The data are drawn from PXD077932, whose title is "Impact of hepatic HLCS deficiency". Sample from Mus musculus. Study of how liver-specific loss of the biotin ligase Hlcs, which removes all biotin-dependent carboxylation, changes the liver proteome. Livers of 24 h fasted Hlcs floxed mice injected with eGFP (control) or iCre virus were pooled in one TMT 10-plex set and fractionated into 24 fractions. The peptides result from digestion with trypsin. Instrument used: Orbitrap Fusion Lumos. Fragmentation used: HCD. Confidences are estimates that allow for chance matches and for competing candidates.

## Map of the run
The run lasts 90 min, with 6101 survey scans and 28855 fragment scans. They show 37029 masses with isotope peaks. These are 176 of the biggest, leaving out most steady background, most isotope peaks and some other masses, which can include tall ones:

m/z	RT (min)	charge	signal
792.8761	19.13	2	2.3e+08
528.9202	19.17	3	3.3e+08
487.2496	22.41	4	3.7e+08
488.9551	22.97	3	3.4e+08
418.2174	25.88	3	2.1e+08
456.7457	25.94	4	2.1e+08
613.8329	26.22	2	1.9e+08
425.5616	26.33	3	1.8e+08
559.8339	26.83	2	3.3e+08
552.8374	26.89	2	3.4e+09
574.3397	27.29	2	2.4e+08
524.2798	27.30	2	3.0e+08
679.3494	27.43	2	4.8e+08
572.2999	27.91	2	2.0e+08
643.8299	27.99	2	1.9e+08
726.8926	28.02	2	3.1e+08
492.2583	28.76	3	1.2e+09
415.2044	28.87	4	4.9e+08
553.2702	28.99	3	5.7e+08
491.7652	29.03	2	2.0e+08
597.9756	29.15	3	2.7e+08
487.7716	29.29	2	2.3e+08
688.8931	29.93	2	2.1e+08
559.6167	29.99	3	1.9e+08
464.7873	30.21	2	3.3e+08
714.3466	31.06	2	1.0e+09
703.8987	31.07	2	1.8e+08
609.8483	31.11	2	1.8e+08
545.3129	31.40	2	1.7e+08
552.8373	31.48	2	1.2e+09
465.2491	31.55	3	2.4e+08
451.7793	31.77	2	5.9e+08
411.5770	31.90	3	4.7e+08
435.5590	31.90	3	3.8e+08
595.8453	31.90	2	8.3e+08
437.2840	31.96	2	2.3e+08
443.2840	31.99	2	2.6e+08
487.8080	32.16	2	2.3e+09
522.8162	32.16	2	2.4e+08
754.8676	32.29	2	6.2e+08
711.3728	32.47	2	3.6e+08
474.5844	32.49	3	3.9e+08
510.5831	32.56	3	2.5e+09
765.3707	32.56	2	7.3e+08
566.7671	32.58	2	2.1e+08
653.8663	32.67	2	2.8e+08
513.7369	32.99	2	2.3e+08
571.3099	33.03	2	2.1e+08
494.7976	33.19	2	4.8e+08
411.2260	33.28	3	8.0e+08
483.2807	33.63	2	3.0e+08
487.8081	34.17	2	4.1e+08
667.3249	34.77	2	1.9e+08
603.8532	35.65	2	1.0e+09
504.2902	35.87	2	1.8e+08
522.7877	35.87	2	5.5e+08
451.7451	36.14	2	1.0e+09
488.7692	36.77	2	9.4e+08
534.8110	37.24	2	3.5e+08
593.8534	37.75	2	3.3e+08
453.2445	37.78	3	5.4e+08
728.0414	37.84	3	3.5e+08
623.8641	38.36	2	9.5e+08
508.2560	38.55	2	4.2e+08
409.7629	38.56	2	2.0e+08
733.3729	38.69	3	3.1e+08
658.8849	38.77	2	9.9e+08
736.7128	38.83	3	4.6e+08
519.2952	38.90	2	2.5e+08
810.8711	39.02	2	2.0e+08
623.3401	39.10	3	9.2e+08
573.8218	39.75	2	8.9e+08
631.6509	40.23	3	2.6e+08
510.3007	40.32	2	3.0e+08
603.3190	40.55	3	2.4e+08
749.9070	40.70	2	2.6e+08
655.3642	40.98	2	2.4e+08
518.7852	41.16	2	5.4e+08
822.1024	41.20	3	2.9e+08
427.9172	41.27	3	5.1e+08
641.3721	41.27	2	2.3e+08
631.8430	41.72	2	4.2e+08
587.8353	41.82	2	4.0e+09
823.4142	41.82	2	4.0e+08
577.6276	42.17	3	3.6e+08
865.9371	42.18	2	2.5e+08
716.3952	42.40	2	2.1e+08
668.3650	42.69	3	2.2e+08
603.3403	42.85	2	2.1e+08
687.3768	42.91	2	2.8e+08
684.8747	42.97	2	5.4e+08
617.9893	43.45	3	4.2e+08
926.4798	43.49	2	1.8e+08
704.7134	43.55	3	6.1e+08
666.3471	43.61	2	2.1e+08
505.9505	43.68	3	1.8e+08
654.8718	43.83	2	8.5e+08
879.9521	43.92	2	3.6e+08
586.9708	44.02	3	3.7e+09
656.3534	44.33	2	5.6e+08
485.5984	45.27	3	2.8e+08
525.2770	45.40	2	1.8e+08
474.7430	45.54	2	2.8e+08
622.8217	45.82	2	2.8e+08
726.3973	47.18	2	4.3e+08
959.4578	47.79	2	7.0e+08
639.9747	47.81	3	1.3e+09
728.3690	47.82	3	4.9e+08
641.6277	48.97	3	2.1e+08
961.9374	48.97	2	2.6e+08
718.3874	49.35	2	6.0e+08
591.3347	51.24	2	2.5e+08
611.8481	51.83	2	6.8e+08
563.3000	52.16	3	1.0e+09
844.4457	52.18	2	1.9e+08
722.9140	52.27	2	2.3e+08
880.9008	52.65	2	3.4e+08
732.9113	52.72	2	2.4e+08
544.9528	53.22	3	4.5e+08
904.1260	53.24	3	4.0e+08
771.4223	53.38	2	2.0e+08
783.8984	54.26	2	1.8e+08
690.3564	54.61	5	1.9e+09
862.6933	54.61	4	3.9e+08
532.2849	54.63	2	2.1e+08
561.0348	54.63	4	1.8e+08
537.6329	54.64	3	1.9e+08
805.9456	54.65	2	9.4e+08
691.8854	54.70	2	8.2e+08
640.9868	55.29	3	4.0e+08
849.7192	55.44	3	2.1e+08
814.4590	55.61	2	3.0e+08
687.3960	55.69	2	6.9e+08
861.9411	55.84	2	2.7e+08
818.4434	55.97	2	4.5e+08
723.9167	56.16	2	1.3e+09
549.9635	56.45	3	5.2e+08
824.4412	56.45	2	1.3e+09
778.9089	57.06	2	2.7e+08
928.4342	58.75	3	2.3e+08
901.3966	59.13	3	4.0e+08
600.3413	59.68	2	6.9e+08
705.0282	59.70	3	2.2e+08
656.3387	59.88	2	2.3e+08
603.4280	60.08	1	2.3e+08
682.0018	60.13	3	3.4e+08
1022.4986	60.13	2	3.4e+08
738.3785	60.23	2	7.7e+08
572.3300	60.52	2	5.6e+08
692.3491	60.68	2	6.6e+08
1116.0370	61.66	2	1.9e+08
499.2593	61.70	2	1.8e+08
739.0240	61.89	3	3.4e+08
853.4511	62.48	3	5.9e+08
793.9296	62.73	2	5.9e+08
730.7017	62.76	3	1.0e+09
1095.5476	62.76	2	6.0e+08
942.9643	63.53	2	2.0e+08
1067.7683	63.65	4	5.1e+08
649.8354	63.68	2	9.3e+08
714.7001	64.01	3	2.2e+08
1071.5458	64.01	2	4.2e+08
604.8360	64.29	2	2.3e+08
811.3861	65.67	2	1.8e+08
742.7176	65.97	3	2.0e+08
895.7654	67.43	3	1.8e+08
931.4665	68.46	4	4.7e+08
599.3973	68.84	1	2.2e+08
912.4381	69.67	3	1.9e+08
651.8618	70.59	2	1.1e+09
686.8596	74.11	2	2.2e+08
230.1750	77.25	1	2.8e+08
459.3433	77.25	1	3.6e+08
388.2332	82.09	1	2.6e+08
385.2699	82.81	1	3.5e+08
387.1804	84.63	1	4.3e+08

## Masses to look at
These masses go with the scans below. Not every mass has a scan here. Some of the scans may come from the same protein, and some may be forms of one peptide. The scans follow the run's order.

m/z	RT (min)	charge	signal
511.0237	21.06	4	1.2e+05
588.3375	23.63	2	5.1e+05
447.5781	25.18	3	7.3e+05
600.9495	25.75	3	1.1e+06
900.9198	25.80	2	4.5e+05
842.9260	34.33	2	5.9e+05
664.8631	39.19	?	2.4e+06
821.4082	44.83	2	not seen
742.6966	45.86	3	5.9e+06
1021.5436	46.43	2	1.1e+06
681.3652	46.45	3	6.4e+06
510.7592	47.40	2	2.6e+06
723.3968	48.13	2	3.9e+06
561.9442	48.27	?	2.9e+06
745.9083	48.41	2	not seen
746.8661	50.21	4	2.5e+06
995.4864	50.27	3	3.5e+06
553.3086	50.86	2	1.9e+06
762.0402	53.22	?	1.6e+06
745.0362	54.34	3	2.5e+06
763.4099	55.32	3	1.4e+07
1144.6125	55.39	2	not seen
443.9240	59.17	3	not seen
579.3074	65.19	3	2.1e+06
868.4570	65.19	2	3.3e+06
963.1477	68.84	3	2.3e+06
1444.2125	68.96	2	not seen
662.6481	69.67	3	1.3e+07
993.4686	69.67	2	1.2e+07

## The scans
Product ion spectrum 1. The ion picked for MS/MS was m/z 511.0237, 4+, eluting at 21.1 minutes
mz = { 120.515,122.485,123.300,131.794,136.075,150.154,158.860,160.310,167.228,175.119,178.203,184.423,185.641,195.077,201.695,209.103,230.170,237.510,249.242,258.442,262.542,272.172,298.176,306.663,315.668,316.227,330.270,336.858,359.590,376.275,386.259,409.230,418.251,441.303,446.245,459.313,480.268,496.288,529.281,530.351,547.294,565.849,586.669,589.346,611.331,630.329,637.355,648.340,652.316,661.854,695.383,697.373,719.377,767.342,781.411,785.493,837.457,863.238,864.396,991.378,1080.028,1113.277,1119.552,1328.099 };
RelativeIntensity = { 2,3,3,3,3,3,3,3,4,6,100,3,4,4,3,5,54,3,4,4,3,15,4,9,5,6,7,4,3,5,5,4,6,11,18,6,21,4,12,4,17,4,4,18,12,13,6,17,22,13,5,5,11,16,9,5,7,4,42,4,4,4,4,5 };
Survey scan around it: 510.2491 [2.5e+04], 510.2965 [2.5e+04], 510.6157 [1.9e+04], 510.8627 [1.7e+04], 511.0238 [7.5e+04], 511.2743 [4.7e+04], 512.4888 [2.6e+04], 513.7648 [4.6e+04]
Candidate: [+229.1629]-SETTATK[+229.1629]PDGDAHPR (99%)
Source protein: Cdc42 effector protein 5 (Cdc42ep5, Q9Z0X0)
Ion assignments: 175.119 is y(1); 272.172 is y(2); 409.230 is y(3); 480.268 is y(4); 652.316 is y(6); 767.342 is y(7); 864.396 is y(8); 611.331 is y(9)^2; 661.854 is y(10)^2; 697.373 is y(11)^2; 446.245 is b(2); 547.294 is b(3); 648.340 is b(4); 719.377 is b(5); 589.346 is b(7)^2; 695.383 is b(9)^2; 781.411 is b(11)^2; 529.281 is b(3)-18; 630.329 is b(4)-18; 418.251 is a(2); 209.103 is internal AH; 441.303 is internal TK[+229.1629]-18; 459.313 is internal TK[+229.1629]; 530.351 is internal ATK[+229.1629]; 230.170 is cleaved tag

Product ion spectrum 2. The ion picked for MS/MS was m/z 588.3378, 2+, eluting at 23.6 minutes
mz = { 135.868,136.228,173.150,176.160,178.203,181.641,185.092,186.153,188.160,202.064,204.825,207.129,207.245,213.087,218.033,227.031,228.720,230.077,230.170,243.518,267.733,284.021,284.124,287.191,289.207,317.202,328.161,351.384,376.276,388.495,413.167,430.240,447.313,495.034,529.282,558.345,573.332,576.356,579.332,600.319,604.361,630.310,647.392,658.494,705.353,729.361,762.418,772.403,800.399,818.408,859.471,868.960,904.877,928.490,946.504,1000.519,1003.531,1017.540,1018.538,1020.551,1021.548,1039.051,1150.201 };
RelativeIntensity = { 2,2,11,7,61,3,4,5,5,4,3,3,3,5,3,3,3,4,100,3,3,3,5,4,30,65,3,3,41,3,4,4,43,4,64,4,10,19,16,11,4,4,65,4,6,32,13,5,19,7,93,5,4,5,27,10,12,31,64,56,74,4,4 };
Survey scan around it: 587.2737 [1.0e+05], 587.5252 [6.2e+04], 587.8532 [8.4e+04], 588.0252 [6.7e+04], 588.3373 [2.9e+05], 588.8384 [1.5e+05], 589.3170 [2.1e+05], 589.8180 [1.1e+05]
Candidate: [+229.1629]-SPDAEAK[+229.1629] (99%)
Source protein: DnaJ homolog subfamily B member 9 (Dnajb9, Q9QYI6)
Ion assignments: 376.276 is y(1); 447.313 is y(2); 576.356 is y(3); 647.392 is y(4); 762.418 is y(5); 859.471 is y(6); 430.240 is y(6)^2; 317.202 is b(1); 529.282 is b(3); 600.319 is b(4); 729.361 is b(5); 800.399 is b(6); 558.345 is y(3)-18; 289.207 is a(1); 772.403 is a(6); 579.332 is precursor-18^2; 185.092 is internal PD-28; 213.087 is internal PD; 284.124 is internal PDA; 413.167 is internal PDAE; 230.170 is cleaved tag

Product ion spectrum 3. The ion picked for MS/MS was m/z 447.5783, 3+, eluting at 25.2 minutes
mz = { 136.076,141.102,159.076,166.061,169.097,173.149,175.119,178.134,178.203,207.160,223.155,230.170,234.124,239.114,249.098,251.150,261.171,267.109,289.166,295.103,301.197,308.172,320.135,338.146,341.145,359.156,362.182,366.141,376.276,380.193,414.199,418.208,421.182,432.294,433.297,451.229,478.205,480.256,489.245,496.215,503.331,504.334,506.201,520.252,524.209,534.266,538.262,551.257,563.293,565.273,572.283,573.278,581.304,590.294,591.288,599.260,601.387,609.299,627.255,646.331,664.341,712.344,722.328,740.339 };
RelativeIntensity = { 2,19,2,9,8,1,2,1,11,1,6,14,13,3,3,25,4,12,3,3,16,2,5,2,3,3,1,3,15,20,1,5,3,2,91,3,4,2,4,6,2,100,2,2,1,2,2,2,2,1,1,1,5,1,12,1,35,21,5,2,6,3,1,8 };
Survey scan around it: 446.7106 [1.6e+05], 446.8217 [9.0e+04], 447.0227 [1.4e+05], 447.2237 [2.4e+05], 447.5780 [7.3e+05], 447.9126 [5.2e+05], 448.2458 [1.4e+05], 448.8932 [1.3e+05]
Candidate: IHEATGMPAGK[+229.1629] (99%)
Source protein: Splicing factor 3A subunit 1 (Sf3a1, Q8K4Z5)
Ion assignments: 376.276 is y(1); 433.297 is y(2); 504.334 is y(3); 601.387 is y(4); 301.197 is y(4)^2; 251.150 is b(2); 380.193 is b(3); 451.229 is b(4); 609.299 is b(6); 740.339 is b(7); 362.182 is b(3)-18; 534.266 is b(5)-18; 591.288 is b(6)-18; 722.328 is b(7)-18; 223.155 is a(2); 581.304 is a(6); 712.344 is a(7); 141.102 is internal PA-28; 159.076 is internal TG; 169.097 is internal PA; 239.114 is internal HE-28; 249.098 is internal HE-18; 267.109 is internal HE; 320.135 is internal HEA-18; 338.146 is internal HEA; 359.156 is internal EATG; 230.170 is cleaved tag

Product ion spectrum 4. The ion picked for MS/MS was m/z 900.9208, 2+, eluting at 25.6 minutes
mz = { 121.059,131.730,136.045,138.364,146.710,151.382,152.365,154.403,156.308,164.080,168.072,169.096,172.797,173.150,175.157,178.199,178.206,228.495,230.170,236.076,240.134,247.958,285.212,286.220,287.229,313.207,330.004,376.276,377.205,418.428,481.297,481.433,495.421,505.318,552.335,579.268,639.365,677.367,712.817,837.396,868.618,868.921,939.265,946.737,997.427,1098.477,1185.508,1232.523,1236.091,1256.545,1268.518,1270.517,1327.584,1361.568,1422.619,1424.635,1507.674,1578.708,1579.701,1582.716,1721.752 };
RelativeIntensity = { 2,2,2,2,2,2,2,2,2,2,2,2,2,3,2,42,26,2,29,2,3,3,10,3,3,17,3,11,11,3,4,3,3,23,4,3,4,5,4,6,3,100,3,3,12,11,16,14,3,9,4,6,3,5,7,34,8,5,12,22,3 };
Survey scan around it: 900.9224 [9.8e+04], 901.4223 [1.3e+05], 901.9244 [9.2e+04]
Candidate: [+229.1629]-M[+15.9949]PAASTC[+57.0215]C[+57.0215]GDEK[+229.1629] (99%)
Source protein: Protein transport protein Sec16A (Sec16a, E9QAT4)
Ion assignments: 376.276 is y(1); 505.318 is y(2); 677.367 is y(4); 837.396 is y(5); 997.427 is y(6); 1098.477 is y(7); 1185.508 is y(8); 1256.545 is y(9); 1327.584 is y(10); 1424.635 is y(11); 712.817 is y(11)^2; 377.205 is b(1); 481.297 is b(3)-64; 552.335 is b(4)-64; 639.365 is b(5)-64; 1232.523 is b(10)-64; 1361.568 is b(11)-64; 868.921 is precursor-64^2; 240.134 is internal PAA; 230.170 is cleaved tag

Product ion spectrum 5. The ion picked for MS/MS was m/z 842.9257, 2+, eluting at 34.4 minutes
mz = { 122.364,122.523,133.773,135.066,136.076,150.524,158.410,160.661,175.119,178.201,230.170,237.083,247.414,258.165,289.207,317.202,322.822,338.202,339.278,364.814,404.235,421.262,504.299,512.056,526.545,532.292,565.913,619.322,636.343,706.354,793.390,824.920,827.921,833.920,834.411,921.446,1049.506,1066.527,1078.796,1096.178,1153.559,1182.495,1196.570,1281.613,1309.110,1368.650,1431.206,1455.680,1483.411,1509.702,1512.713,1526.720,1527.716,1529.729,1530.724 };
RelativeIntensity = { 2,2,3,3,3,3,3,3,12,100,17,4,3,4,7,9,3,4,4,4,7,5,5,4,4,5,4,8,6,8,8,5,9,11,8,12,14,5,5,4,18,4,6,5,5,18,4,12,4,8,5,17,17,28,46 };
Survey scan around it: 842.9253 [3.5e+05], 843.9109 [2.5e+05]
Candidate: [+229.1629]-SSQSSSQQFSGIGR (99%)
Source protein: Probable ATP-dependent RNA helicase DDX17 (Ddx17, Q501J6)
Ion assignments: 175.119 is y(1); 636.343 is y(6); 1066.527 is y(10); 1153.559 is y(11); 1281.613 is y(12); 1368.650 is y(13); 317.202 is b(1); 404.235 is b(2); 532.292 is b(3); 619.322 is b(4); 706.354 is b(5); 793.390 is b(6); 921.446 is b(7); 1049.506 is b(8); 1196.570 is b(9); 289.207 is a(1); 504.299 is a(3); 833.920 is precursor-18^2; 834.411 is precursor-17^2; 230.170 is cleaved tag

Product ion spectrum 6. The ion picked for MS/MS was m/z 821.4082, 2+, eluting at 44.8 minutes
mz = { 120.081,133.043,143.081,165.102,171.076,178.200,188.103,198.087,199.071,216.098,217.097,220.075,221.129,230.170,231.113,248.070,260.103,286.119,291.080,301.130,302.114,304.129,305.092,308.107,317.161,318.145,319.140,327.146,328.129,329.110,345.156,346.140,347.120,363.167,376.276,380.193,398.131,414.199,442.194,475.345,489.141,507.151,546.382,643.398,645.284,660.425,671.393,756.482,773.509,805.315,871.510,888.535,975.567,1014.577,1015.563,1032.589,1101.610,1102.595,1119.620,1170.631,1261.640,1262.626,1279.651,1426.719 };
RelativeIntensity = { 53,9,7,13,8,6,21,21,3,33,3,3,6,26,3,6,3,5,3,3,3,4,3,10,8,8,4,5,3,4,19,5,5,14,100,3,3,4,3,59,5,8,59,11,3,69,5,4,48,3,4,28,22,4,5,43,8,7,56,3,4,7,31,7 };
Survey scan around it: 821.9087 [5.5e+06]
Candidate: NTFC[+57.0215]SGSDLNAVK[+229.1629] (99%)
Source protein: Ethylmalonyl-CoA decarboxylase (Echdc1, Q9D9V3)
Ion assignments: 376.276 is y(1); 475.345 is y(2); 546.382 is y(3); 660.425 is y(4); 773.509 is y(5); 888.535 is y(6); 975.567 is y(7); 1032.589 is y(8); 1119.620 is y(9); 1279.651 is y(10); 1426.719 is y(11); 216.098 is b(2); 363.167 is b(3); 643.398 is y(4)-17; 756.482 is y(5)-17; 871.510 is y(6)-17; 1014.577 is y(8)-18; 1015.563 is y(8)-17; 1101.610 is y(9)-18; 1102.595 is y(9)-17; 1261.640 is y(10)-18; 1262.626 is y(10)-17; 198.087 is b(2)-18; 199.071 is b(2)-17; 345.156 is b(3)-18; 346.140 is b(3)-17; 188.103 is a(2); 220.075 is internal C[+57.0215]S-28; 248.070 is internal C[+57.0215]S; 305.092 is internal C[+57.0215]SG; 308.107 is internal FC[+57.0215]; 347.120 is internal SGSD; 414.199 is internal DLNA; 120.081 is immonium F; 133.043 is immonium C(cam); 230.170 is cleaved tag

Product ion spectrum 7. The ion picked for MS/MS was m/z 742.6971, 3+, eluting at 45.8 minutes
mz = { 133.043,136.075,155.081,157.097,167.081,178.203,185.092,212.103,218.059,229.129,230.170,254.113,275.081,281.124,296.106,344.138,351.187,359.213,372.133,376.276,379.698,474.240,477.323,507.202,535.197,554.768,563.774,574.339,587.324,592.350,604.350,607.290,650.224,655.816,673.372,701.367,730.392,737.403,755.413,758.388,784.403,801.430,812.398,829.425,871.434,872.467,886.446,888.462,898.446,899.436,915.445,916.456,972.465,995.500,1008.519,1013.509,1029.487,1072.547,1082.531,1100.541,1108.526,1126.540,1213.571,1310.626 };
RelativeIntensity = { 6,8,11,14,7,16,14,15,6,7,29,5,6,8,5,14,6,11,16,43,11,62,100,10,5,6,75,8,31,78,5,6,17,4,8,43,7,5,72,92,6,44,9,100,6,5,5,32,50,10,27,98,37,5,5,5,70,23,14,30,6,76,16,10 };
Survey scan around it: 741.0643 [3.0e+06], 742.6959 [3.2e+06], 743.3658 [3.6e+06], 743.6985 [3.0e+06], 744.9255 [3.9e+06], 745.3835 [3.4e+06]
Candidate: [+229.1629]-EDLNGASPSPGGC[+57.0215]YDTK[+229.1629] (99%)
Source protein: Phospholipase B-like 1 (Plbd1, Q8VCI0)
Ion assignments: 376.276 is y(1); 477.323 is y(2); 592.350 is y(3); 755.413 is y(4); 915.445 is y(5); 972.465 is y(6); 1029.487 is y(7); 1126.540 is y(8); 563.774 is y(8)^2; 1213.571 is y(9); 607.290 is y(9)^2; 1310.626 is y(10); 655.816 is y(10)^2; 359.213 is b(1); 474.240 is b(2); 587.324 is b(3); 701.367 is b(4); 758.388 is b(5); 829.425 is b(6); 916.456 is b(7); 1013.509 is b(8); 1100.541 is b(9); 574.339 is y(3)-18; 737.403 is y(4)-18; 1108.526 is y(8)-18; 554.768 is y(8)-18^2; 812.398 is b(6)-17; 898.446 is b(7)-18; 899.436 is b(7)-17; 995.500 is b(8)-18; 1082.531 is b(9)-18; 673.372 is a(4); 730.392 is a(5); 801.430 is a(6); 888.462 is a(7); 1072.547 is a(9); 155.081 is internal PG; 157.097 is internal SP-28; 167.081 is internal SP-18; 185.092 is internal SP; 212.103 is internal PGG; 218.059 is internal GC[+57.0215]; 275.081 is internal GGC[+57.0215]; 372.133 is internal PGGC[+57.0215]; 535.197 is internal PGGC[+57.0215]Y; 650.224 is internal PGGC[+57.0215]YD; 133.043 is immonium C(cam); 136.075 is immonium Y; 230.170 is cleaved tag

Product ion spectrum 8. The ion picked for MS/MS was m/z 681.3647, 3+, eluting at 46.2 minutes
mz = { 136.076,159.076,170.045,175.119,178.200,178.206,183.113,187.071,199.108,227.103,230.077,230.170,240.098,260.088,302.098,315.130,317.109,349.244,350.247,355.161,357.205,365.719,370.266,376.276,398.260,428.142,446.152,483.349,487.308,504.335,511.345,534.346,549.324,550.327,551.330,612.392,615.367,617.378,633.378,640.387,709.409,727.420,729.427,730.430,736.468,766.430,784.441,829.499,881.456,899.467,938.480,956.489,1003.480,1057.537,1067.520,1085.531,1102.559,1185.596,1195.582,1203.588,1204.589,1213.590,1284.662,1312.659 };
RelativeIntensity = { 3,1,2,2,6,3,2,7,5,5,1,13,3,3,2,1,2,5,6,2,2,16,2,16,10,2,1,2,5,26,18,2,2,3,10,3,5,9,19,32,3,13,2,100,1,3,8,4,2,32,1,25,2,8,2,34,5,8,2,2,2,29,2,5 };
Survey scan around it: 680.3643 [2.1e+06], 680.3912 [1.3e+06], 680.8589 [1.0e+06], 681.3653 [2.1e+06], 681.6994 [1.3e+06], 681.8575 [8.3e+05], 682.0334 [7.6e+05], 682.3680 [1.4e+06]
Candidate: [+229.1629]-PALESGDGEQVPEQK[+229.1629] (99%)
Source protein: Ubiquitin carboxyl-terminal hydrolase 5 (Usp5, P56399)
Ion assignments: 376.276 is y(1); 504.335 is y(2); 633.378 is y(3); 730.430 is y(4); 365.719 is y(4)^2; 829.499 is y(5); 398.260 is b(2); 511.345 is b(3); 640.387 is b(4); 727.420 is b(5); 784.441 is b(6); 899.467 is b(7); 956.489 is b(8); 1085.531 is b(9); 1213.590 is b(10); 1312.659 is b(11); 487.308 is y(2)-17; 615.367 is y(3)-18; 357.205 is y(4)-17^2; 709.409 is b(5)-18; 766.430 is b(6)-18; 881.456 is b(7)-18; 938.480 is b(8)-18; 1067.520 is b(9)-18; 1195.582 is b(10)-18; 370.266 is a(2); 483.349 is a(3); 612.392 is a(4); 1057.537 is a(9); 1185.596 is a(10); 1284.662 is a(11); 159.076 is internal GE-28; 187.071 is internal GE; 199.108 is internal PE-28; 227.103 is internal PE; 230.077 is internal GDG; 260.088 is internal SGD; 302.098 is internal DGE; 315.130 is internal GEQ; 317.109 is internal SGDG; 355.161 is internal PEQ; 230.170 is cleaved tag

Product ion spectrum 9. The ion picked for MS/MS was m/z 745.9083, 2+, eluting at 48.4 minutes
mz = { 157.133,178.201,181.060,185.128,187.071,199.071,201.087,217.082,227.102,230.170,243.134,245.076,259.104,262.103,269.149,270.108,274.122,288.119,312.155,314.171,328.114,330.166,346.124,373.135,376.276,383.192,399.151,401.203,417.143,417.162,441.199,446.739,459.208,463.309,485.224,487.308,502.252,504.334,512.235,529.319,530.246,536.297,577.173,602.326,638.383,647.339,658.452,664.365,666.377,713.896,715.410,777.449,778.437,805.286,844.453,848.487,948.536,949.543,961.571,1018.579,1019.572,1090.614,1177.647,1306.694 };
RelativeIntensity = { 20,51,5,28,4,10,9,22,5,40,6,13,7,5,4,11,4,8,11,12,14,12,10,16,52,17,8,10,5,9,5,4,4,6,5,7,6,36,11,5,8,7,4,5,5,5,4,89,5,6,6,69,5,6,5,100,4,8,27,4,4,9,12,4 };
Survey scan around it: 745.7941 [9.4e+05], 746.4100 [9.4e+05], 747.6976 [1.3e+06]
Candidate: LAESEIALC[+57.0215]QK[+229.1629] (99%)
Source protein: Peptide chain release factor 1-like, mitochondrial (Mtrf1l, Q8BJU9)
Ion assignments: 376.276 is y(1); 504.334 is y(2); 664.365 is y(3); 777.449 is y(4); 848.487 is y(5); 961.571 is y(6); 1090.614 is y(7); 1177.647 is y(8); 1306.694 is y(9); 185.128 is b(2); 314.171 is b(3); 401.203 is b(4); 530.246 is b(5); 487.308 is y(2)-17; 647.339 is y(3)-17; 383.192 is b(4)-18; 512.235 is b(5)-18; 157.133 is a(2); 502.252 is a(5); 199.071 is internal ES-18; 201.087 is internal AE; 217.082 is internal ES; 243.134 is internal EI; 270.108 is internal AES-18; 274.122 is internal LC[+57.0215]; 288.119 is internal AES; 312.155 is internal SEI-18; 328.114 is internal ESE-18; 330.166 is internal SEI; 346.124 is internal ESE; 417.162 is internal AESE; 459.208 is internal ESEI; 230.170 is cleaved tag

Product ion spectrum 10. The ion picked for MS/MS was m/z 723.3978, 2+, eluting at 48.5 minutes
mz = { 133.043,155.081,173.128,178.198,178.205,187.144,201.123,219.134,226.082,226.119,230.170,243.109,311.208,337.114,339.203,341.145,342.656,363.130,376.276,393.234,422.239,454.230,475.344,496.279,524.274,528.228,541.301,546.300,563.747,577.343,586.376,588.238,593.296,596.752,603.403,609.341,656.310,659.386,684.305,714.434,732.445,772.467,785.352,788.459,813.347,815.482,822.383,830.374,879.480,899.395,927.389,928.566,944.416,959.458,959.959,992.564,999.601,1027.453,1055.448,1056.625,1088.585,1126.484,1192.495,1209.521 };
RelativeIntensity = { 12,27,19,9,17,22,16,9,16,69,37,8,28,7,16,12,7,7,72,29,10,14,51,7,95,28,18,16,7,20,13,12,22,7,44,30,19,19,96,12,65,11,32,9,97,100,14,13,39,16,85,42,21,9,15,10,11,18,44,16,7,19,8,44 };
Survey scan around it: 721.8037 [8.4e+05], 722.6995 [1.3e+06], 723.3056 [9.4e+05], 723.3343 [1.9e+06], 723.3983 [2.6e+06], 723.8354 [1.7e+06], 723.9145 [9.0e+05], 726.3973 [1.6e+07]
Candidate: LDPGAIM[+15.9949]EQVK[+229.1629] (99%)
Source protein: Mitochondrial import inner membrane translocase subunit Tim13 (Timm13, P62075)
Ion assignments: 376.276 is y(1); 475.344 is y(2); 603.403 is y(3); 732.445 is y(4); 879.480 is y(5); 992.564 is y(6); 609.341 is y(9)^2; 454.230 is b(5); 586.376 is y(3)-17; 714.434 is y(4)-18; 815.482 is y(5)-64; 928.566 is y(6)-64; 999.601 is y(7)-64; 1056.625 is y(8)-64; 577.343 is y(9)-64^2; 201.123 is a(2); 226.119 is internal PGA; 339.203 is internal PGAI; 341.145 is internal DPGA; 230.170 is cleaved tag

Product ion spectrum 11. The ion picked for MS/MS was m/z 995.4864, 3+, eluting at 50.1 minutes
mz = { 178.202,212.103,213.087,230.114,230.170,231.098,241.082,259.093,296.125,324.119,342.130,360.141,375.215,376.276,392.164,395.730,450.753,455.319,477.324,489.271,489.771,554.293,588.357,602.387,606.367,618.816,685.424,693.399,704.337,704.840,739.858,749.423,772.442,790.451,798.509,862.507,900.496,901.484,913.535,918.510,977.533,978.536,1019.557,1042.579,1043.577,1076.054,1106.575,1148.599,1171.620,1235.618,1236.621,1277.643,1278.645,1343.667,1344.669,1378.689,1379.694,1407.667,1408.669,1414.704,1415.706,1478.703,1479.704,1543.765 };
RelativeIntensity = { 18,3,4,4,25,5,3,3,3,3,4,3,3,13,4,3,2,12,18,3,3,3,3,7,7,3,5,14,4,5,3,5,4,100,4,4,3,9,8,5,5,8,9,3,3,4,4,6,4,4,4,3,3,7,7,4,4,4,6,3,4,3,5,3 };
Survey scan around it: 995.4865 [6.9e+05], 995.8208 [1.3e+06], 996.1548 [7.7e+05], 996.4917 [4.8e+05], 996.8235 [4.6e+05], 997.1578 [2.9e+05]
Candidate: K[+229.1629]PFM[+15.9949]LDEEGDAQTEETQPSETK[+229.1629] (98%)
Source protein: Eukaryotic translation initiation factor 2 subunit 2 (Eif2s2, Q99L45)
Ion assignments: 376.276 is y(1); 477.324 is y(2); 606.367 is y(3); 693.399 is y(4); 790.451 is y(5); 395.730 is y(5)^2; 918.510 is y(6); 1019.557 is y(7); 1148.599 is y(8); 1277.643 is y(9); 1378.689 is y(10); 455.319 is b(2); 602.387 is b(3); 749.423 is b(4); 375.215 is b(4)^2; 862.507 is b(5); 977.533 is b(6); 489.271 is b(6)^2; 1106.575 is b(7); 1235.618 is b(8); 1407.667 is b(10); 704.337 is b(10)^2; 1478.703 is b(11); 739.858 is b(11)^2; 588.357 is y(3)-18; 772.442 is y(5)-18; 900.496 is y(6)-18; 901.484 is y(6)-17; 450.753 is y(6)-18^2; 685.424 is b(4)-64; 798.509 is b(5)-64; 913.535 is b(6)-64; 1042.579 is b(7)-64; 1171.620 is b(8)-64; 1343.667 is b(10)-64; 1414.704 is b(11)-64; 212.103 is internal QT-18; 213.087 is internal TE-18; 230.114 is internal QT; 231.098 is internal TE; 241.082 is internal EE-18; 259.093 is internal EE; 342.130 is internal TEE-18; 360.141 is internal TEE; 392.164 is internal PFM[+15.9949]; 230.170 is cleaved tag; 489.771 is b(6)^2 M+1; 704.840 is b(10)^2 M+1; 1043.577 is b(7)-64 M+1; 1236.621 is b(8) M+1; 1278.645 is y(9) M+1; 1344.669 is b(10)-64 M+1; 1379.694 is y(10) M+1; 1408.669 is b(10) M+1; 1415.706 is b(11)-64 M+1; 1479.704 is b(11) M+1

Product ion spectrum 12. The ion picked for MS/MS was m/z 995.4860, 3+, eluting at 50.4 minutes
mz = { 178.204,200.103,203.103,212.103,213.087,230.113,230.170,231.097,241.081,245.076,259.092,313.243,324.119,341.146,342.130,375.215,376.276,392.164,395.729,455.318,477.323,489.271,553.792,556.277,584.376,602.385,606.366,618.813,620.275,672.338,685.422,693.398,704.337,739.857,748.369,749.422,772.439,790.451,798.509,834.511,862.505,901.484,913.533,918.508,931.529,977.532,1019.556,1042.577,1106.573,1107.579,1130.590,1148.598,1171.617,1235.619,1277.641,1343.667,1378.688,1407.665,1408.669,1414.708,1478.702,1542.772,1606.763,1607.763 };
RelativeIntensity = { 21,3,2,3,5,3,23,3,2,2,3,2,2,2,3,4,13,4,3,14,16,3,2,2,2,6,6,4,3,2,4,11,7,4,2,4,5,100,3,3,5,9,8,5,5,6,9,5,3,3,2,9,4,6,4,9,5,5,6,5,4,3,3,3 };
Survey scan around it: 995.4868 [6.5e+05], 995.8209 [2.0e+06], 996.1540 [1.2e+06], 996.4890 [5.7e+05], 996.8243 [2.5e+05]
Same precursor as scan 11 and at about the same time. Shared peaks include scan 11's y(4), y(5), y(5)^2, y(6), y(7), y(8), y(9) and y(10).
Candidate: K[+229.1629]PFM[+15.9949]LDEEGDAQTEETQPSETK[+229.1629] (98%)
Source protein: Eukaryotic translation initiation factor 2 subunit 2 (Eif2s2, Q99L45)
Ion assignments: 376.276 is y(1); 477.323 is y(2); 606.366 is y(3); 693.398 is y(4); 790.451 is y(5); 395.729 is y(5)^2; 918.508 is y(6); 1019.556 is y(7); 1148.598 is y(8); 1277.641 is y(9); 1378.688 is y(10); 455.318 is b(2); 602.385 is b(3); 749.422 is b(4); 375.215 is b(4)^2; 862.505 is b(5); 977.532 is b(6); 489.271 is b(6)^2; 1106.573 is b(7); 553.792 is b(7)^2; 1235.619 is b(8); 1407.665 is b(10); 704.337 is b(10)^2; 1478.702 is b(11); 739.857 is b(11)^2; 1606.763 is b(12); 772.439 is y(5)-18; 901.484 is y(6)-17; 1130.590 is y(8)-18; 584.376 is b(3)-18; 685.422 is b(4)-64; 798.509 is b(5)-64; 913.533 is b(6)-64; 1042.577 is b(7)-64; 1171.617 is b(8)-64; 1343.667 is b(10)-64; 1414.708 is b(11)-64; 1542.772 is b(12)-64; 834.511 is a(5); 200.103 is internal AQ; 203.103 is internal TE-28; 212.103 is internal QT-18; 213.087 is internal TE-18; 230.113 is internal QT; 231.097 is internal TE; 241.081 is internal EE-18; 245.076 is internal DE; 259.092 is internal EE; 392.164 is internal PFM[+15.9949]; 620.275 is internal PFM[+15.9949]LD; 230.170 is cleaved tag; 1107.579 is b(7) M+1; 1408.669 is b(10) M+1; 1607.763 is b(12) M+1

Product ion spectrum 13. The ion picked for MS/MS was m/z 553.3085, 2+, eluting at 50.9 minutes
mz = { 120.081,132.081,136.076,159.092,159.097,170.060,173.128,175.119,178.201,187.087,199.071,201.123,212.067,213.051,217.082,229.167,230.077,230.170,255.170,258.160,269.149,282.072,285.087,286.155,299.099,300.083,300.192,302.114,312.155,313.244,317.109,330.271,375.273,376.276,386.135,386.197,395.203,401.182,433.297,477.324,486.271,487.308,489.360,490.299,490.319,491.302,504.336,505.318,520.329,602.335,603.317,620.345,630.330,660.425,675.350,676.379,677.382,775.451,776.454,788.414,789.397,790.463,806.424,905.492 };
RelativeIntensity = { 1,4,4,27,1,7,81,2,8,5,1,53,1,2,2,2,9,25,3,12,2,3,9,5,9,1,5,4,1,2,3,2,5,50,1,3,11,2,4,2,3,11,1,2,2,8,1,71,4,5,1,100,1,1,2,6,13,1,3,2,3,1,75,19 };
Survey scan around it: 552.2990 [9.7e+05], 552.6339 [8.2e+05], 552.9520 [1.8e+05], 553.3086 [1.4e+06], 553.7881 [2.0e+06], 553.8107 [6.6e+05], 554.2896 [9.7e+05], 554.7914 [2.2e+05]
Candidate: SIVWDEK[+229.1629] (98%)
Source protein: Protein transport protein Sec16A (Sec16a, E9QAT4)
Ion assignments: 376.276 is y(1); 505.318 is y(2); 620.345 is y(3); 806.424 is y(4); 905.492 is y(5); 201.123 is b(2); 300.192 is b(3); 486.271 is b(4); 487.308 is y(2)-18; 602.335 is y(3)-18; 603.317 is y(3)-17; 788.414 is y(4)-18; 789.397 is y(4)-17; 395.203 is y(4)-17^2; 173.128 is a(2); 258.160 is internal VW-28; 286.155 is internal VW; 302.114 is internal WD; 401.182 is internal VWD; 159.092 is immonium W; 230.170 is cleaved tag

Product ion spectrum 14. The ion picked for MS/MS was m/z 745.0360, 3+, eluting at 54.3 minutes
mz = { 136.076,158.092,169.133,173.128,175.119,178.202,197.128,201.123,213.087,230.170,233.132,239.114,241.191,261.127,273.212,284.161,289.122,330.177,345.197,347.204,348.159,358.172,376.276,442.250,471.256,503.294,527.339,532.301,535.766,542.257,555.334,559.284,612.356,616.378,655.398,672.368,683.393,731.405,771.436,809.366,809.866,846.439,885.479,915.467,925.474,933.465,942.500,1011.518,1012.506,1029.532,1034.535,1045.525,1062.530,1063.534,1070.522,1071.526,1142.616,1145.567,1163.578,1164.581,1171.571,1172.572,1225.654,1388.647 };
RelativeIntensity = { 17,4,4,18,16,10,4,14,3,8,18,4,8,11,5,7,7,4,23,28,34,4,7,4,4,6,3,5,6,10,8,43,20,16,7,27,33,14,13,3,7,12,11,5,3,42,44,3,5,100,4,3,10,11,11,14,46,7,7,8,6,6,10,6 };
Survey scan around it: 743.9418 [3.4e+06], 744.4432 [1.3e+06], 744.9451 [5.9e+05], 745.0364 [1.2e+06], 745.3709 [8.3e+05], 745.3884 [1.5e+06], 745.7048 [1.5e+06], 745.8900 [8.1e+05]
Candidate: [+229.1629]-DPLGAYSETHSDDITQVR (99%)
Source protein: WD repeat-containing protein 89 (Wdr89, Q9D0R9)
Ion assignments: 175.119 is y(1); 503.294 is y(4); 616.378 is y(5); 731.405 is y(6); 933.465 is y(8); 1070.522 is y(9); 535.766 is y(9)^2; 1171.571 is y(10); 345.197 is b(1); 442.250 is b(2); 555.334 is b(3); 612.356 is b(4); 683.393 is b(5); 1062.530 is b(8); 1163.578 is b(9); 809.366 is b(13)^2; 158.092 is y(1)-17; 1145.567 is b(9)-18; 527.339 is a(3); 655.398 is a(5); 1034.535 is a(8); 136.076 is immonium Y; 230.170 is cleaved tag; 809.866 is b(13)^2 M+1; 1063.534 is b(8) M+1; 1071.526 is y(9) M+1; 1164.581 is b(9) M+1; 1172.572 is y(10) M+1

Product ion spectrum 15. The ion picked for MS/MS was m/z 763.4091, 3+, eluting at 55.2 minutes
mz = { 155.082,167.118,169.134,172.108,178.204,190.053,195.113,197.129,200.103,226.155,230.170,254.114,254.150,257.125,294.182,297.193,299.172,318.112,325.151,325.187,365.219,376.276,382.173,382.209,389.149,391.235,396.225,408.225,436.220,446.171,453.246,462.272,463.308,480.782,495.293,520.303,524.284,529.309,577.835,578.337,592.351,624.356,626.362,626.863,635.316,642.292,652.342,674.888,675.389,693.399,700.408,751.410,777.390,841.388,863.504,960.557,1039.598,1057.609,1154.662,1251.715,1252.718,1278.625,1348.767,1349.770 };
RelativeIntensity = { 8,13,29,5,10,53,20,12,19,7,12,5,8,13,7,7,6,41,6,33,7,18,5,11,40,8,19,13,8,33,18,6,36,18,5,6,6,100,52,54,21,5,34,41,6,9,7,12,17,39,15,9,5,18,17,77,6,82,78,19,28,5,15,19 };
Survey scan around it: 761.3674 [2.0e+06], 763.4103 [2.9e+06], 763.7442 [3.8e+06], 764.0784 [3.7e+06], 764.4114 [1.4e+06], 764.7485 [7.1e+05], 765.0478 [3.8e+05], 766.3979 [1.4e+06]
Candidate: [+42.0106]-M[+15.9949]QAGPVQAVPPPPPVATESK[+229.1629] (99%)
Source protein: Splicing factor 3A subunit 1 (Sf3a1, Q8K4Z5)
Ion assignments: 376.276 is y(1); 463.308 is y(2); 592.351 is y(3); 693.399 is y(4); 863.504 is y(6); 960.557 is y(7); 480.782 is y(7)^2; 1057.609 is y(8); 529.309 is y(8)^2; 1154.662 is y(9); 577.835 is y(9)^2; 1251.715 is y(10); 626.362 is y(10)^2; 1348.767 is y(11); 674.888 is y(11)^2; 190.053 is b(1); 318.112 is b(2); 389.149 is b(3); 446.171 is b(4); 642.292 is b(6); 841.388 is b(8); 675.389 is y(4)-18; 1039.598 is y(8)-18; 520.303 is y(8)-18^2; 254.114 is b(2)-64; 325.151 is b(3)-64; 382.173 is b(4)-64; 777.390 is b(8)-64; 155.082 is internal GP; 167.118 is internal PP-28; 169.134 is internal PV-28; 172.108 is internal QA-28; 195.113 is internal PP; 197.129 is internal PV; 200.103 is internal QA; 254.150 is internal GPV; 257.125 is internal QAG; 294.182 is internal VPP; 299.172 is internal VQA; 325.187 is internal PVQ; 365.219 is internal AVPP; 382.209 is internal GPVQ; 391.235 is internal VPPP; 396.225 is internal PVQA; 462.272 is internal PPPVA; 495.293 is internal PVQAV; 230.170 is cleaved tag; 578.337 is y(9)^2 M+1; 626.863 is y(10)^2 M+1; 1252.718 is y(10) M+1; 1349.770 is y(11) M+1

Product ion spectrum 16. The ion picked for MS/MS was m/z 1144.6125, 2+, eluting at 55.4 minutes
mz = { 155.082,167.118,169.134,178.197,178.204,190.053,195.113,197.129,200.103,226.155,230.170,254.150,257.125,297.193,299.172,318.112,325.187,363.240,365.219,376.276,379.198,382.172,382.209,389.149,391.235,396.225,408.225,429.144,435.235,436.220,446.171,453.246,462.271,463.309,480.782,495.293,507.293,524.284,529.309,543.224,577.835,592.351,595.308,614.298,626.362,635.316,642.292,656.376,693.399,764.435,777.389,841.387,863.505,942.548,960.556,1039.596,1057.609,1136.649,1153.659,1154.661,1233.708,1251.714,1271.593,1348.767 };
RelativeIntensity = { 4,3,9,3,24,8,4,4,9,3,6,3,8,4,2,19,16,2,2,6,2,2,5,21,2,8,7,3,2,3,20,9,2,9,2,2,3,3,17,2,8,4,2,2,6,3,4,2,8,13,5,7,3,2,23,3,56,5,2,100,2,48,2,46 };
Same neutral mass as scan 15, at another charge and at about the same time. The peaks in common include that scan's y(4), y(6), y(7), y(8), y(9), y(10), y(10)^2 and y(11).
Candidate: [+42.0106]-M[+15.9949]QAGPVQAVPPPPPVATESK[+229.1629] (99%)
Source protein: Splicing factor 3A subunit 1 (Sf3a1, Q8K4Z5)
Ion assignments: 376.276 is y(1); 463.309 is y(2); 592.351 is y(3); 693.399 is y(4); 764.435 is y(5); 863.505 is y(6); 960.556 is y(7); 1057.609 is y(8); 1154.661 is y(9); 1251.714 is y(10); 626.362 is y(10)^2; 1348.767 is y(11); 190.053 is b(1); 318.112 is b(2); 389.149 is b(3); 446.171 is b(4); 543.224 is b(5); 642.292 is b(6); 841.387 is b(8); 942.548 is y(7)-18; 1039.596 is y(8)-18; 1136.649 is y(9)-18; 1233.708 is y(10)-18; 382.172 is b(4)-64; 429.144 is b(4)-17; 777.389 is b(8)-64; 614.298 is a(6); 155.082 is internal GP; 167.118 is internal PP-28; 169.134 is internal PV-28; 195.113 is internal PP; 197.129 is internal PV; 200.103 is internal QA; 254.150 is internal GPV; 257.125 is internal QAG; 299.172 is internal VQA; 325.187 is internal PVQ; 365.219 is internal AVPP; 382.209 is internal GPVQ; 391.235 is internal VPPP; 396.225 is internal PVQA; 462.271 is internal PPPVA; 495.293 is internal PVQAV; 595.308 is internal PPVATE; 230.170 is cleaved tag

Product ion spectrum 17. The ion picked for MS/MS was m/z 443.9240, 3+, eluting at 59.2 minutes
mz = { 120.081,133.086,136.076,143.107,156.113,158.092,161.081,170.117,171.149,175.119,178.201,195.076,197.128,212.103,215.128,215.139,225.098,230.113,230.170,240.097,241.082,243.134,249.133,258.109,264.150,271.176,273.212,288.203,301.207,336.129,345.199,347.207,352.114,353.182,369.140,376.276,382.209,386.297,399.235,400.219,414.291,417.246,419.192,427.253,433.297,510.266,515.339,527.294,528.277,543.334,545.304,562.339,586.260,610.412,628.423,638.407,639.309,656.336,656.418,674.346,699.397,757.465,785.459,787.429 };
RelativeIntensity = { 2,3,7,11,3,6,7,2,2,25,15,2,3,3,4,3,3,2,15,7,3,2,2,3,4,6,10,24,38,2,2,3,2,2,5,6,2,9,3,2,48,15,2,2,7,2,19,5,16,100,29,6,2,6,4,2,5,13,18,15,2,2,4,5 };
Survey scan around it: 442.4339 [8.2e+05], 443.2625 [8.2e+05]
Candidate: [+229.1629]-ALELEQELR (99%)
Source protein: Alanine aminotransferase 1 (Gpt, Q8QZR5)
Ion assignments: 175.119 is y(1); 288.203 is y(2); 417.246 is y(3); 545.304 is y(4); 674.346 is y(5); 787.429 is y(6); 301.207 is b(1); 414.291 is b(2); 543.334 is b(3); 656.418 is b(4); 785.459 is b(5); 158.092 is y(1)-17; 271.176 is y(2)-17; 399.235 is y(3)-18; 400.219 is y(3)-17; 527.294 is y(4)-18; 528.277 is y(4)-17; 264.150 is y(4)-18^2; 656.336 is y(5)-18; 638.407 is b(4)-18; 273.212 is a(1); 386.297 is a(2); 515.339 is a(3); 628.423 is a(4); 757.465 is a(5); 215.139 is internal LE-28; 230.113 is internal EQ-28; 240.097 is internal EQ-18; 243.134 is internal LE; 258.109 is internal EQ; 230.170 is cleaved tag

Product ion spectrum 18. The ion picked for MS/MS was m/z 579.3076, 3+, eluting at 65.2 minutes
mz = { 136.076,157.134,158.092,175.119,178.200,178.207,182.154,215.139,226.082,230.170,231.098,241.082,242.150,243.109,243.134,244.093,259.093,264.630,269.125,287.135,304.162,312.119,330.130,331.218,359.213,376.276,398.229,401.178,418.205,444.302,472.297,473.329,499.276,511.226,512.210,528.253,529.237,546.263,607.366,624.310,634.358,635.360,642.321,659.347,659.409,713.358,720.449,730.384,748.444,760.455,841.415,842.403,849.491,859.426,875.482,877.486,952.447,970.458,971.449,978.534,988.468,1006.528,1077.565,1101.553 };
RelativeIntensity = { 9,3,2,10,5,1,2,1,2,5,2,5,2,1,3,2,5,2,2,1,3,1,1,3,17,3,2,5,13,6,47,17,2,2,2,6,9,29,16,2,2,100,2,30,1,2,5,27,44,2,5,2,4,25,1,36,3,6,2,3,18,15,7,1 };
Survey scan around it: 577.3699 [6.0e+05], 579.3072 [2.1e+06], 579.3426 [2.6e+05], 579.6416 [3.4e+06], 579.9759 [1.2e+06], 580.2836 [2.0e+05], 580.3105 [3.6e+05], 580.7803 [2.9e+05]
Candidate: [+229.1629]-ELYIEEALQNER (99%)
Source protein: Ethylmalonyl-CoA decarboxylase (Echdc1, Q9D9V3)
Ion assignments: 175.119 is y(1); 304.162 is y(2); 418.205 is y(3); 546.263 is y(4); 659.347 is y(5); 730.384 is y(6); 859.426 is y(7); 988.468 is y(8); 1101.553 is y(9); 359.213 is b(1); 472.297 is b(2); 635.360 is b(3); 748.444 is b(4); 877.486 is b(5); 1006.528 is b(6); 1077.565 is b(7); 158.092 is y(1)-17; 287.135 is y(2)-17; 401.178 is y(3)-17; 528.253 is y(4)-18; 529.237 is y(4)-17; 264.630 is y(4)-18^2; 642.321 is y(5)-17; 713.358 is y(6)-17; 841.415 is y(7)-18; 842.403 is y(7)-17; 970.458 is y(8)-18; 971.449 is y(8)-17; 331.218 is a(1); 444.302 is a(2); 607.366 is a(3); 720.449 is a(4); 849.491 is a(5); 978.534 is a(6); 215.139 is internal IE-28; 226.082 is internal NE-18; 231.098 is internal EE-28; 241.082 is internal EE-18; 242.150 is internal LQ; 243.109 is internal QN; 243.134 is internal IE; 244.093 is internal NE; 259.093 is internal EE; 312.119 is internal EEA-18; 330.130 is internal EEA; 136.076 is immonium Y; 230.170 is cleaved tag

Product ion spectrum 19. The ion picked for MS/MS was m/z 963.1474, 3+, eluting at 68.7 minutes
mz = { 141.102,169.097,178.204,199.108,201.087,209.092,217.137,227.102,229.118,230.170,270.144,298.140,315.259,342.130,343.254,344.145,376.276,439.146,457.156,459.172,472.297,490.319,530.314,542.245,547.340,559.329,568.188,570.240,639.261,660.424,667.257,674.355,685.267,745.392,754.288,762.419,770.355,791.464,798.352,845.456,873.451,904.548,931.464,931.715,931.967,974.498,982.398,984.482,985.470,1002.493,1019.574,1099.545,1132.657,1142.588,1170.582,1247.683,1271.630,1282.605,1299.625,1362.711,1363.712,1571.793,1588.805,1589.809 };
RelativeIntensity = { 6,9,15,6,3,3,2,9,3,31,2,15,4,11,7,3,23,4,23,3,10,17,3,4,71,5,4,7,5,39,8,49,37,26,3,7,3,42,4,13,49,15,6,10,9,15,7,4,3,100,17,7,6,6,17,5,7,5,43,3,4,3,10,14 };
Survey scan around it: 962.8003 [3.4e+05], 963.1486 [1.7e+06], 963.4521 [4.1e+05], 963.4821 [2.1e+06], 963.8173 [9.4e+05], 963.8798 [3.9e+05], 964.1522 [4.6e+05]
Candidate: [+229.1629]-IESDAQEPAEPEDDLDIMLGNK[+229.1629] (99%)
Source protein: Eukaryotic translation initiation factor 2 subunit 2 (Eif2s2, Q99L45)
Ion assignments: 376.276 is y(1); 490.319 is y(2); 547.340 is y(3); 660.424 is y(4); 791.464 is y(5); 904.548 is y(6); 1019.574 is y(7); 1132.657 is y(8); 1247.683 is y(9); 1362.711 is y(10); 1588.805 is y(12); 343.254 is b(1); 472.297 is b(2); 559.329 is b(3); 674.355 is b(4); 745.392 is b(5); 873.451 is b(6); 1002.493 is b(7); 1099.545 is b(8); 1170.582 is b(9); 1299.625 is b(10); 530.314 is y(3)-17; 1571.793 is y(12)-17; 984.482 is b(7)-18; 985.470 is b(7)-17; 1282.605 is b(10)-17; 315.259 is a(1); 845.456 is a(6); 974.498 is a(7); 1142.588 is a(9); 1271.630 is a(10); 141.102 is internal PA-28; 169.097 is internal PA; 199.108 is internal EP-28; 201.087 is internal AE; 209.092 is internal EP-18; 227.102 is internal EP; 229.118 is internal DL; 298.140 is internal EPA; 342.130 is internal PED; 344.145 is internal DDL; 457.156 is internal PEDD; 459.172 is internal DDLD; 570.240 is internal PEDDL; 639.261 is internal PAEPED; 685.267 is internal PEDDLD; 230.170 is cleaved tag; 1363.712 is y(10) M+1; 1589.809 is y(12) M+1

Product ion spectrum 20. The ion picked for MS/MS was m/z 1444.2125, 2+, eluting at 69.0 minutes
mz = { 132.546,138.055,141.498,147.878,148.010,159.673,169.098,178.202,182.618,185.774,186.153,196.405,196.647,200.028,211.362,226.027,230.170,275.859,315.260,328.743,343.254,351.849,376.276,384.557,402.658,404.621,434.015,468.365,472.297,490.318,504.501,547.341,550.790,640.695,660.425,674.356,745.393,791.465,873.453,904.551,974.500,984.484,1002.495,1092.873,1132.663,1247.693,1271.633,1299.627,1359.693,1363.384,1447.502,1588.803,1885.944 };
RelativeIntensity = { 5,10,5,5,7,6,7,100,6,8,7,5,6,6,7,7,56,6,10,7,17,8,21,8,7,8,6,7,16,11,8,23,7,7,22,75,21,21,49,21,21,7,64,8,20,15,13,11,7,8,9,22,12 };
Same neutral mass as scan 19, at another charge and at about the same time. Shared peaks include that scan's y(2), y(3), y(4), y(5), y(6), y(8), y(9) and y(12).
Candidate: [+229.1629]-IESDAQEPAEPEDDLDIMLGNK[+229.1629] (99%)
Source protein: Eukaryotic translation initiation factor 2 subunit 2 (Eif2s2, Q99L45)
Ion assignments: 376.276 is y(1); 490.318 is y(2); 547.341 is y(3); 660.425 is y(4); 791.465 is y(5); 904.551 is y(6); 1132.663 is y(8); 1247.693 is y(9); 1588.803 is y(12); 1885.944 is y(15); 343.254 is b(1); 472.297 is b(2); 674.356 is b(4); 745.393 is b(5); 873.453 is b(6); 1002.495 is b(7); 1299.627 is b(10); 984.484 is b(7)-18; 315.260 is a(1); 974.500 is a(7); 1271.633 is a(10); 169.098 is internal PA; 230.170 is cleaved tag

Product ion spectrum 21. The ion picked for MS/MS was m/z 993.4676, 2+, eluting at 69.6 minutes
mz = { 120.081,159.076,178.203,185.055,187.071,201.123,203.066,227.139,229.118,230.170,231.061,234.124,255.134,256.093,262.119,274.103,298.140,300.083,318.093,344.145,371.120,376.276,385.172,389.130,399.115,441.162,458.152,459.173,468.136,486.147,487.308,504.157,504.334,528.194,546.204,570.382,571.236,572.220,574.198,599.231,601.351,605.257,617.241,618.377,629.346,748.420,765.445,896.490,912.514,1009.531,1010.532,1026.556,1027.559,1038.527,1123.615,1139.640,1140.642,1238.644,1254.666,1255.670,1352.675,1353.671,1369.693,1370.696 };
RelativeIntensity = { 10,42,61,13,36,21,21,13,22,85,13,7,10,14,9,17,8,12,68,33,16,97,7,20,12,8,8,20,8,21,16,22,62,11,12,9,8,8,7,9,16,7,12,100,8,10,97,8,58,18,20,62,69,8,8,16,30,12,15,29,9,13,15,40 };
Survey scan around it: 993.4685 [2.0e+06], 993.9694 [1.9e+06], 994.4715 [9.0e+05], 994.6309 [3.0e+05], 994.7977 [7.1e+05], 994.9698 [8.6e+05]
Candidate: DASDDLDDLNFFNQK[+229.1629] (99%)
Source protein: Eukaryotic translation initiation factor 2 subunit 2 (Eif2s2, Q99L45)
Ion assignments: 376.276 is y(1); 504.334 is y(2); 618.377 is y(3); 765.445 is y(4); 912.514 is y(5); 1026.556 is y(6); 1139.640 is y(7); 1254.666 is y(8); 1369.693 is y(9); 187.071 is b(2); 274.103 is b(3); 389.130 is b(4); 504.157 is b(5); 617.241 is b(6); 487.308 is y(2)-17; 601.351 is y(3)-17; 748.420 is y(4)-17; 1009.531 is y(6)-17; 1352.675 is y(9)-17; 256.093 is b(3)-18; 371.120 is b(4)-18; 486.147 is b(5)-18; 599.231 is b(6)-18; 159.076 is a(2); 185.055 is internal SD-18; 201.123 is internal DL-28; 203.066 is internal SD; 229.118 is internal DL; 231.061 is internal DD; 234.124 is internal NF-28; 262.119 is internal NF; 300.083 is internal SDD-18; 318.093 is internal SDD; 344.145 is internal DDL; 459.173 is internal DDLD; 120.081 is immonium F; 230.170 is cleaved tag; 1010.532 is y(6)-17 M+1; 1027.559 is y(6) M+1; 1353.671 is y(9)-17 M+1

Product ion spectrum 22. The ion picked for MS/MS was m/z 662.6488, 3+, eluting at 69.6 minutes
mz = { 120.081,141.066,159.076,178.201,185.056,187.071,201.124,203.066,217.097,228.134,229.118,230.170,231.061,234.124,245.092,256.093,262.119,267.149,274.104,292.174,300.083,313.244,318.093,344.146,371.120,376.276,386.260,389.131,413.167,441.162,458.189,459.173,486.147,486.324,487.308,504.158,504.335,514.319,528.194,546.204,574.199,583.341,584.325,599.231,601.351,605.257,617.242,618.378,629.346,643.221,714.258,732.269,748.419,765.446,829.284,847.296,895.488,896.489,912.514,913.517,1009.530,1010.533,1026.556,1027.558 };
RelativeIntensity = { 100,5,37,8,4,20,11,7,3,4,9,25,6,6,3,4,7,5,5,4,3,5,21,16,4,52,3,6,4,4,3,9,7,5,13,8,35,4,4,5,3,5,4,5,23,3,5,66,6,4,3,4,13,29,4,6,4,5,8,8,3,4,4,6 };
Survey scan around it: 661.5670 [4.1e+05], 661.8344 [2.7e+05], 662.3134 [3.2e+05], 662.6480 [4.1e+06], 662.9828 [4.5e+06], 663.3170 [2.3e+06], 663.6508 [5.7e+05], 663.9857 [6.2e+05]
Same neutral mass as scan 21, at another charge and at about the same time. Recurring here: scan 21's b(5), b(6), y(1), y(2), y(3), y(4), y(5) and y(6).
Candidate: DASDDLDDLNFFNQK[+229.1629] (99%)
Source protein: Eukaryotic translation initiation factor 2 subunit 2 (Eif2s2, Q99L45)
Ion assignments: 376.276 is y(1); 504.335 is y(2); 618.378 is y(3); 765.446 is y(4); 912.514 is y(5); 1026.556 is y(6); 187.071 is b(2); 274.104 is b(3); 389.131 is b(4); 504.158 is b(5); 617.242 is b(6); 732.269 is b(7); 847.296 is b(8); 486.324 is y(2)-18; 487.308 is y(2)-17; 601.351 is y(3)-17; 748.419 is y(4)-17; 895.488 is y(5)-17; 1009.530 is y(6)-17; 256.093 is b(3)-18; 371.120 is b(4)-18; 486.147 is b(5)-18; 599.231 is b(6)-18; 714.258 is b(7)-18; 829.284 is b(8)-18; 159.076 is a(2); 185.056 is internal SD-18; 201.124 is internal DL-28; 203.066 is internal SD; 228.134 is internal LN; 229.118 is internal DL; 231.061 is internal DD; 234.124 is internal NF-28; 262.119 is internal NF; 300.083 is internal SDD-18; 318.093 is internal SDD; 344.146 is internal DDL; 458.189 is internal DDLN; 459.173 is internal DDLD; 120.081 is immonium F; 230.170 is cleaved tag; 913.517 is y(5) M+1

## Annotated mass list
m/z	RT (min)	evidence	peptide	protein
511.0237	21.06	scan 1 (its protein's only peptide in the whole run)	[+229.1629]-SETTATK[+229.1629]PDGDAHPR	Cdc42ep5 (rests on one peptide)
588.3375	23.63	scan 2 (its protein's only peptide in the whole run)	[+229.1629]-SPDAEAK[+229.1629]	Dnajb9 (rests on one peptide)
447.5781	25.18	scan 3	IHEATGMPAGK[+229.1629]	Sf3a1
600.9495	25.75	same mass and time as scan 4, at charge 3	[+229.1629]-M[+15.9949]PAASTC[+57.0215]C[+57.0215]GDEK[+229.1629]	Sec16a
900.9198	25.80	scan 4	[+229.1629]-M[+15.9949]PAASTC[+57.0215]C[+57.0215]GDEK[+229.1629]	Sec16a
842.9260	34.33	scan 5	[+229.1629]-SSQSSSQQFSGIGR	Ddx17
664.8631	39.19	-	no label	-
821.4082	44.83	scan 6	NTFC[+57.0215]SGSDLNAVK[+229.1629]	Echdc1
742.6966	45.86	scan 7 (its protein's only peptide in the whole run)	[+229.1629]-EDLNGASPSPGGC[+57.0215]YDTK[+229.1629]	Plbd1 (rests on one peptide)
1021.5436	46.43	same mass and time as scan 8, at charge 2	[+229.1629]-PALESGDGEQVPEQK[+229.1629]	Usp5
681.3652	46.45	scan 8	[+229.1629]-PALESGDGEQVPEQK[+229.1629]	Usp5
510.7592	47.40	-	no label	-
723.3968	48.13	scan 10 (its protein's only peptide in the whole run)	LDPGAIM[+15.9949]EQVK[+229.1629]	Timm13 (rests on one peptide)
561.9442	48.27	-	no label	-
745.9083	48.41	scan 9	LAESEIALC[+57.0215]QK[+229.1629]	Mtrf1l
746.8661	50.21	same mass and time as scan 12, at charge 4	K[+229.1629]PFM[+15.9949]LDEEGDAQTEETQPSETK[+229.1629]	Eif2s2
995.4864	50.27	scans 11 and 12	K[+229.1629]PFM[+15.9949]LDEEGDAQTEETQPSETK[+229.1629]	Eif2s2
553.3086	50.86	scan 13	SIVWDEK[+229.1629]	Sec16a
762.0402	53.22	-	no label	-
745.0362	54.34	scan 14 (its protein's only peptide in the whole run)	[+229.1629]-DPLGAYSETHSDDITQVR	Wdr89 (rests on one peptide)
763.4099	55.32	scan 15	[+42.0106]-M[+15.9949]QAGPVQAVPPPPPVATESK[+229.1629]	Sf3a1
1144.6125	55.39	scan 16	[+42.0106]-M[+15.9949]QAGPVQAVPPPPPVATESK[+229.1629]	Sf3a1
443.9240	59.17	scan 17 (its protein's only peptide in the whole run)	[+229.1629]-ALELEQELR	Gpt (rests on one peptide)
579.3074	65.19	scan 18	[+229.1629]-ELYIEEALQNER	Echdc1
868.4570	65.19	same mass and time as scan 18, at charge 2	[+229.1629]-ELYIEEALQNER	Echdc1
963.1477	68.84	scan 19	[+229.1629]-IESDAQEPAEPEDDLDIMLGNK[+229.1629]	Eif2s2
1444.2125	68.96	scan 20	[+229.1629]-IESDAQEPAEPEDDLDIMLGNK[+229.1629]	Eif2s2
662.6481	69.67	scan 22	DASDDLDDLNFFNQK[+229.1629]	Eif2s2
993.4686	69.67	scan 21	DASDDLDDLNFFNQK[+229.1629]	Eif2s2

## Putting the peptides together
- Scans 3, 15 and 16: 2 peptides of Splicing factor 3A subunit 1 (Sf3a1, Q8K4Z5). These scans cover residues 1-20 and 742-752 of its 791 residues.
- Scans 4 and 13: 2 peptides of Protein transport protein Sec16A (Sec16a, E9QAT4). These scans cover residues 1701-1712 and 2150-2156 of its 2357 residues.
- Scans 6 and 18: 2 peptides of Ethylmalonyl-CoA decarboxylase (Echdc1, Q9D9V3). These scans cover residues 124-136 and 287-298 of its 322 residues.
- Scans 11, 12, 19, 20, 21 and 22: 3 peptides of Eukaryotic translation initiation factor 2 subunit 2 (Eif2s2, Q99L45). These scans cover residues 21-42, 65-79 and 103-124 of its 331 residues.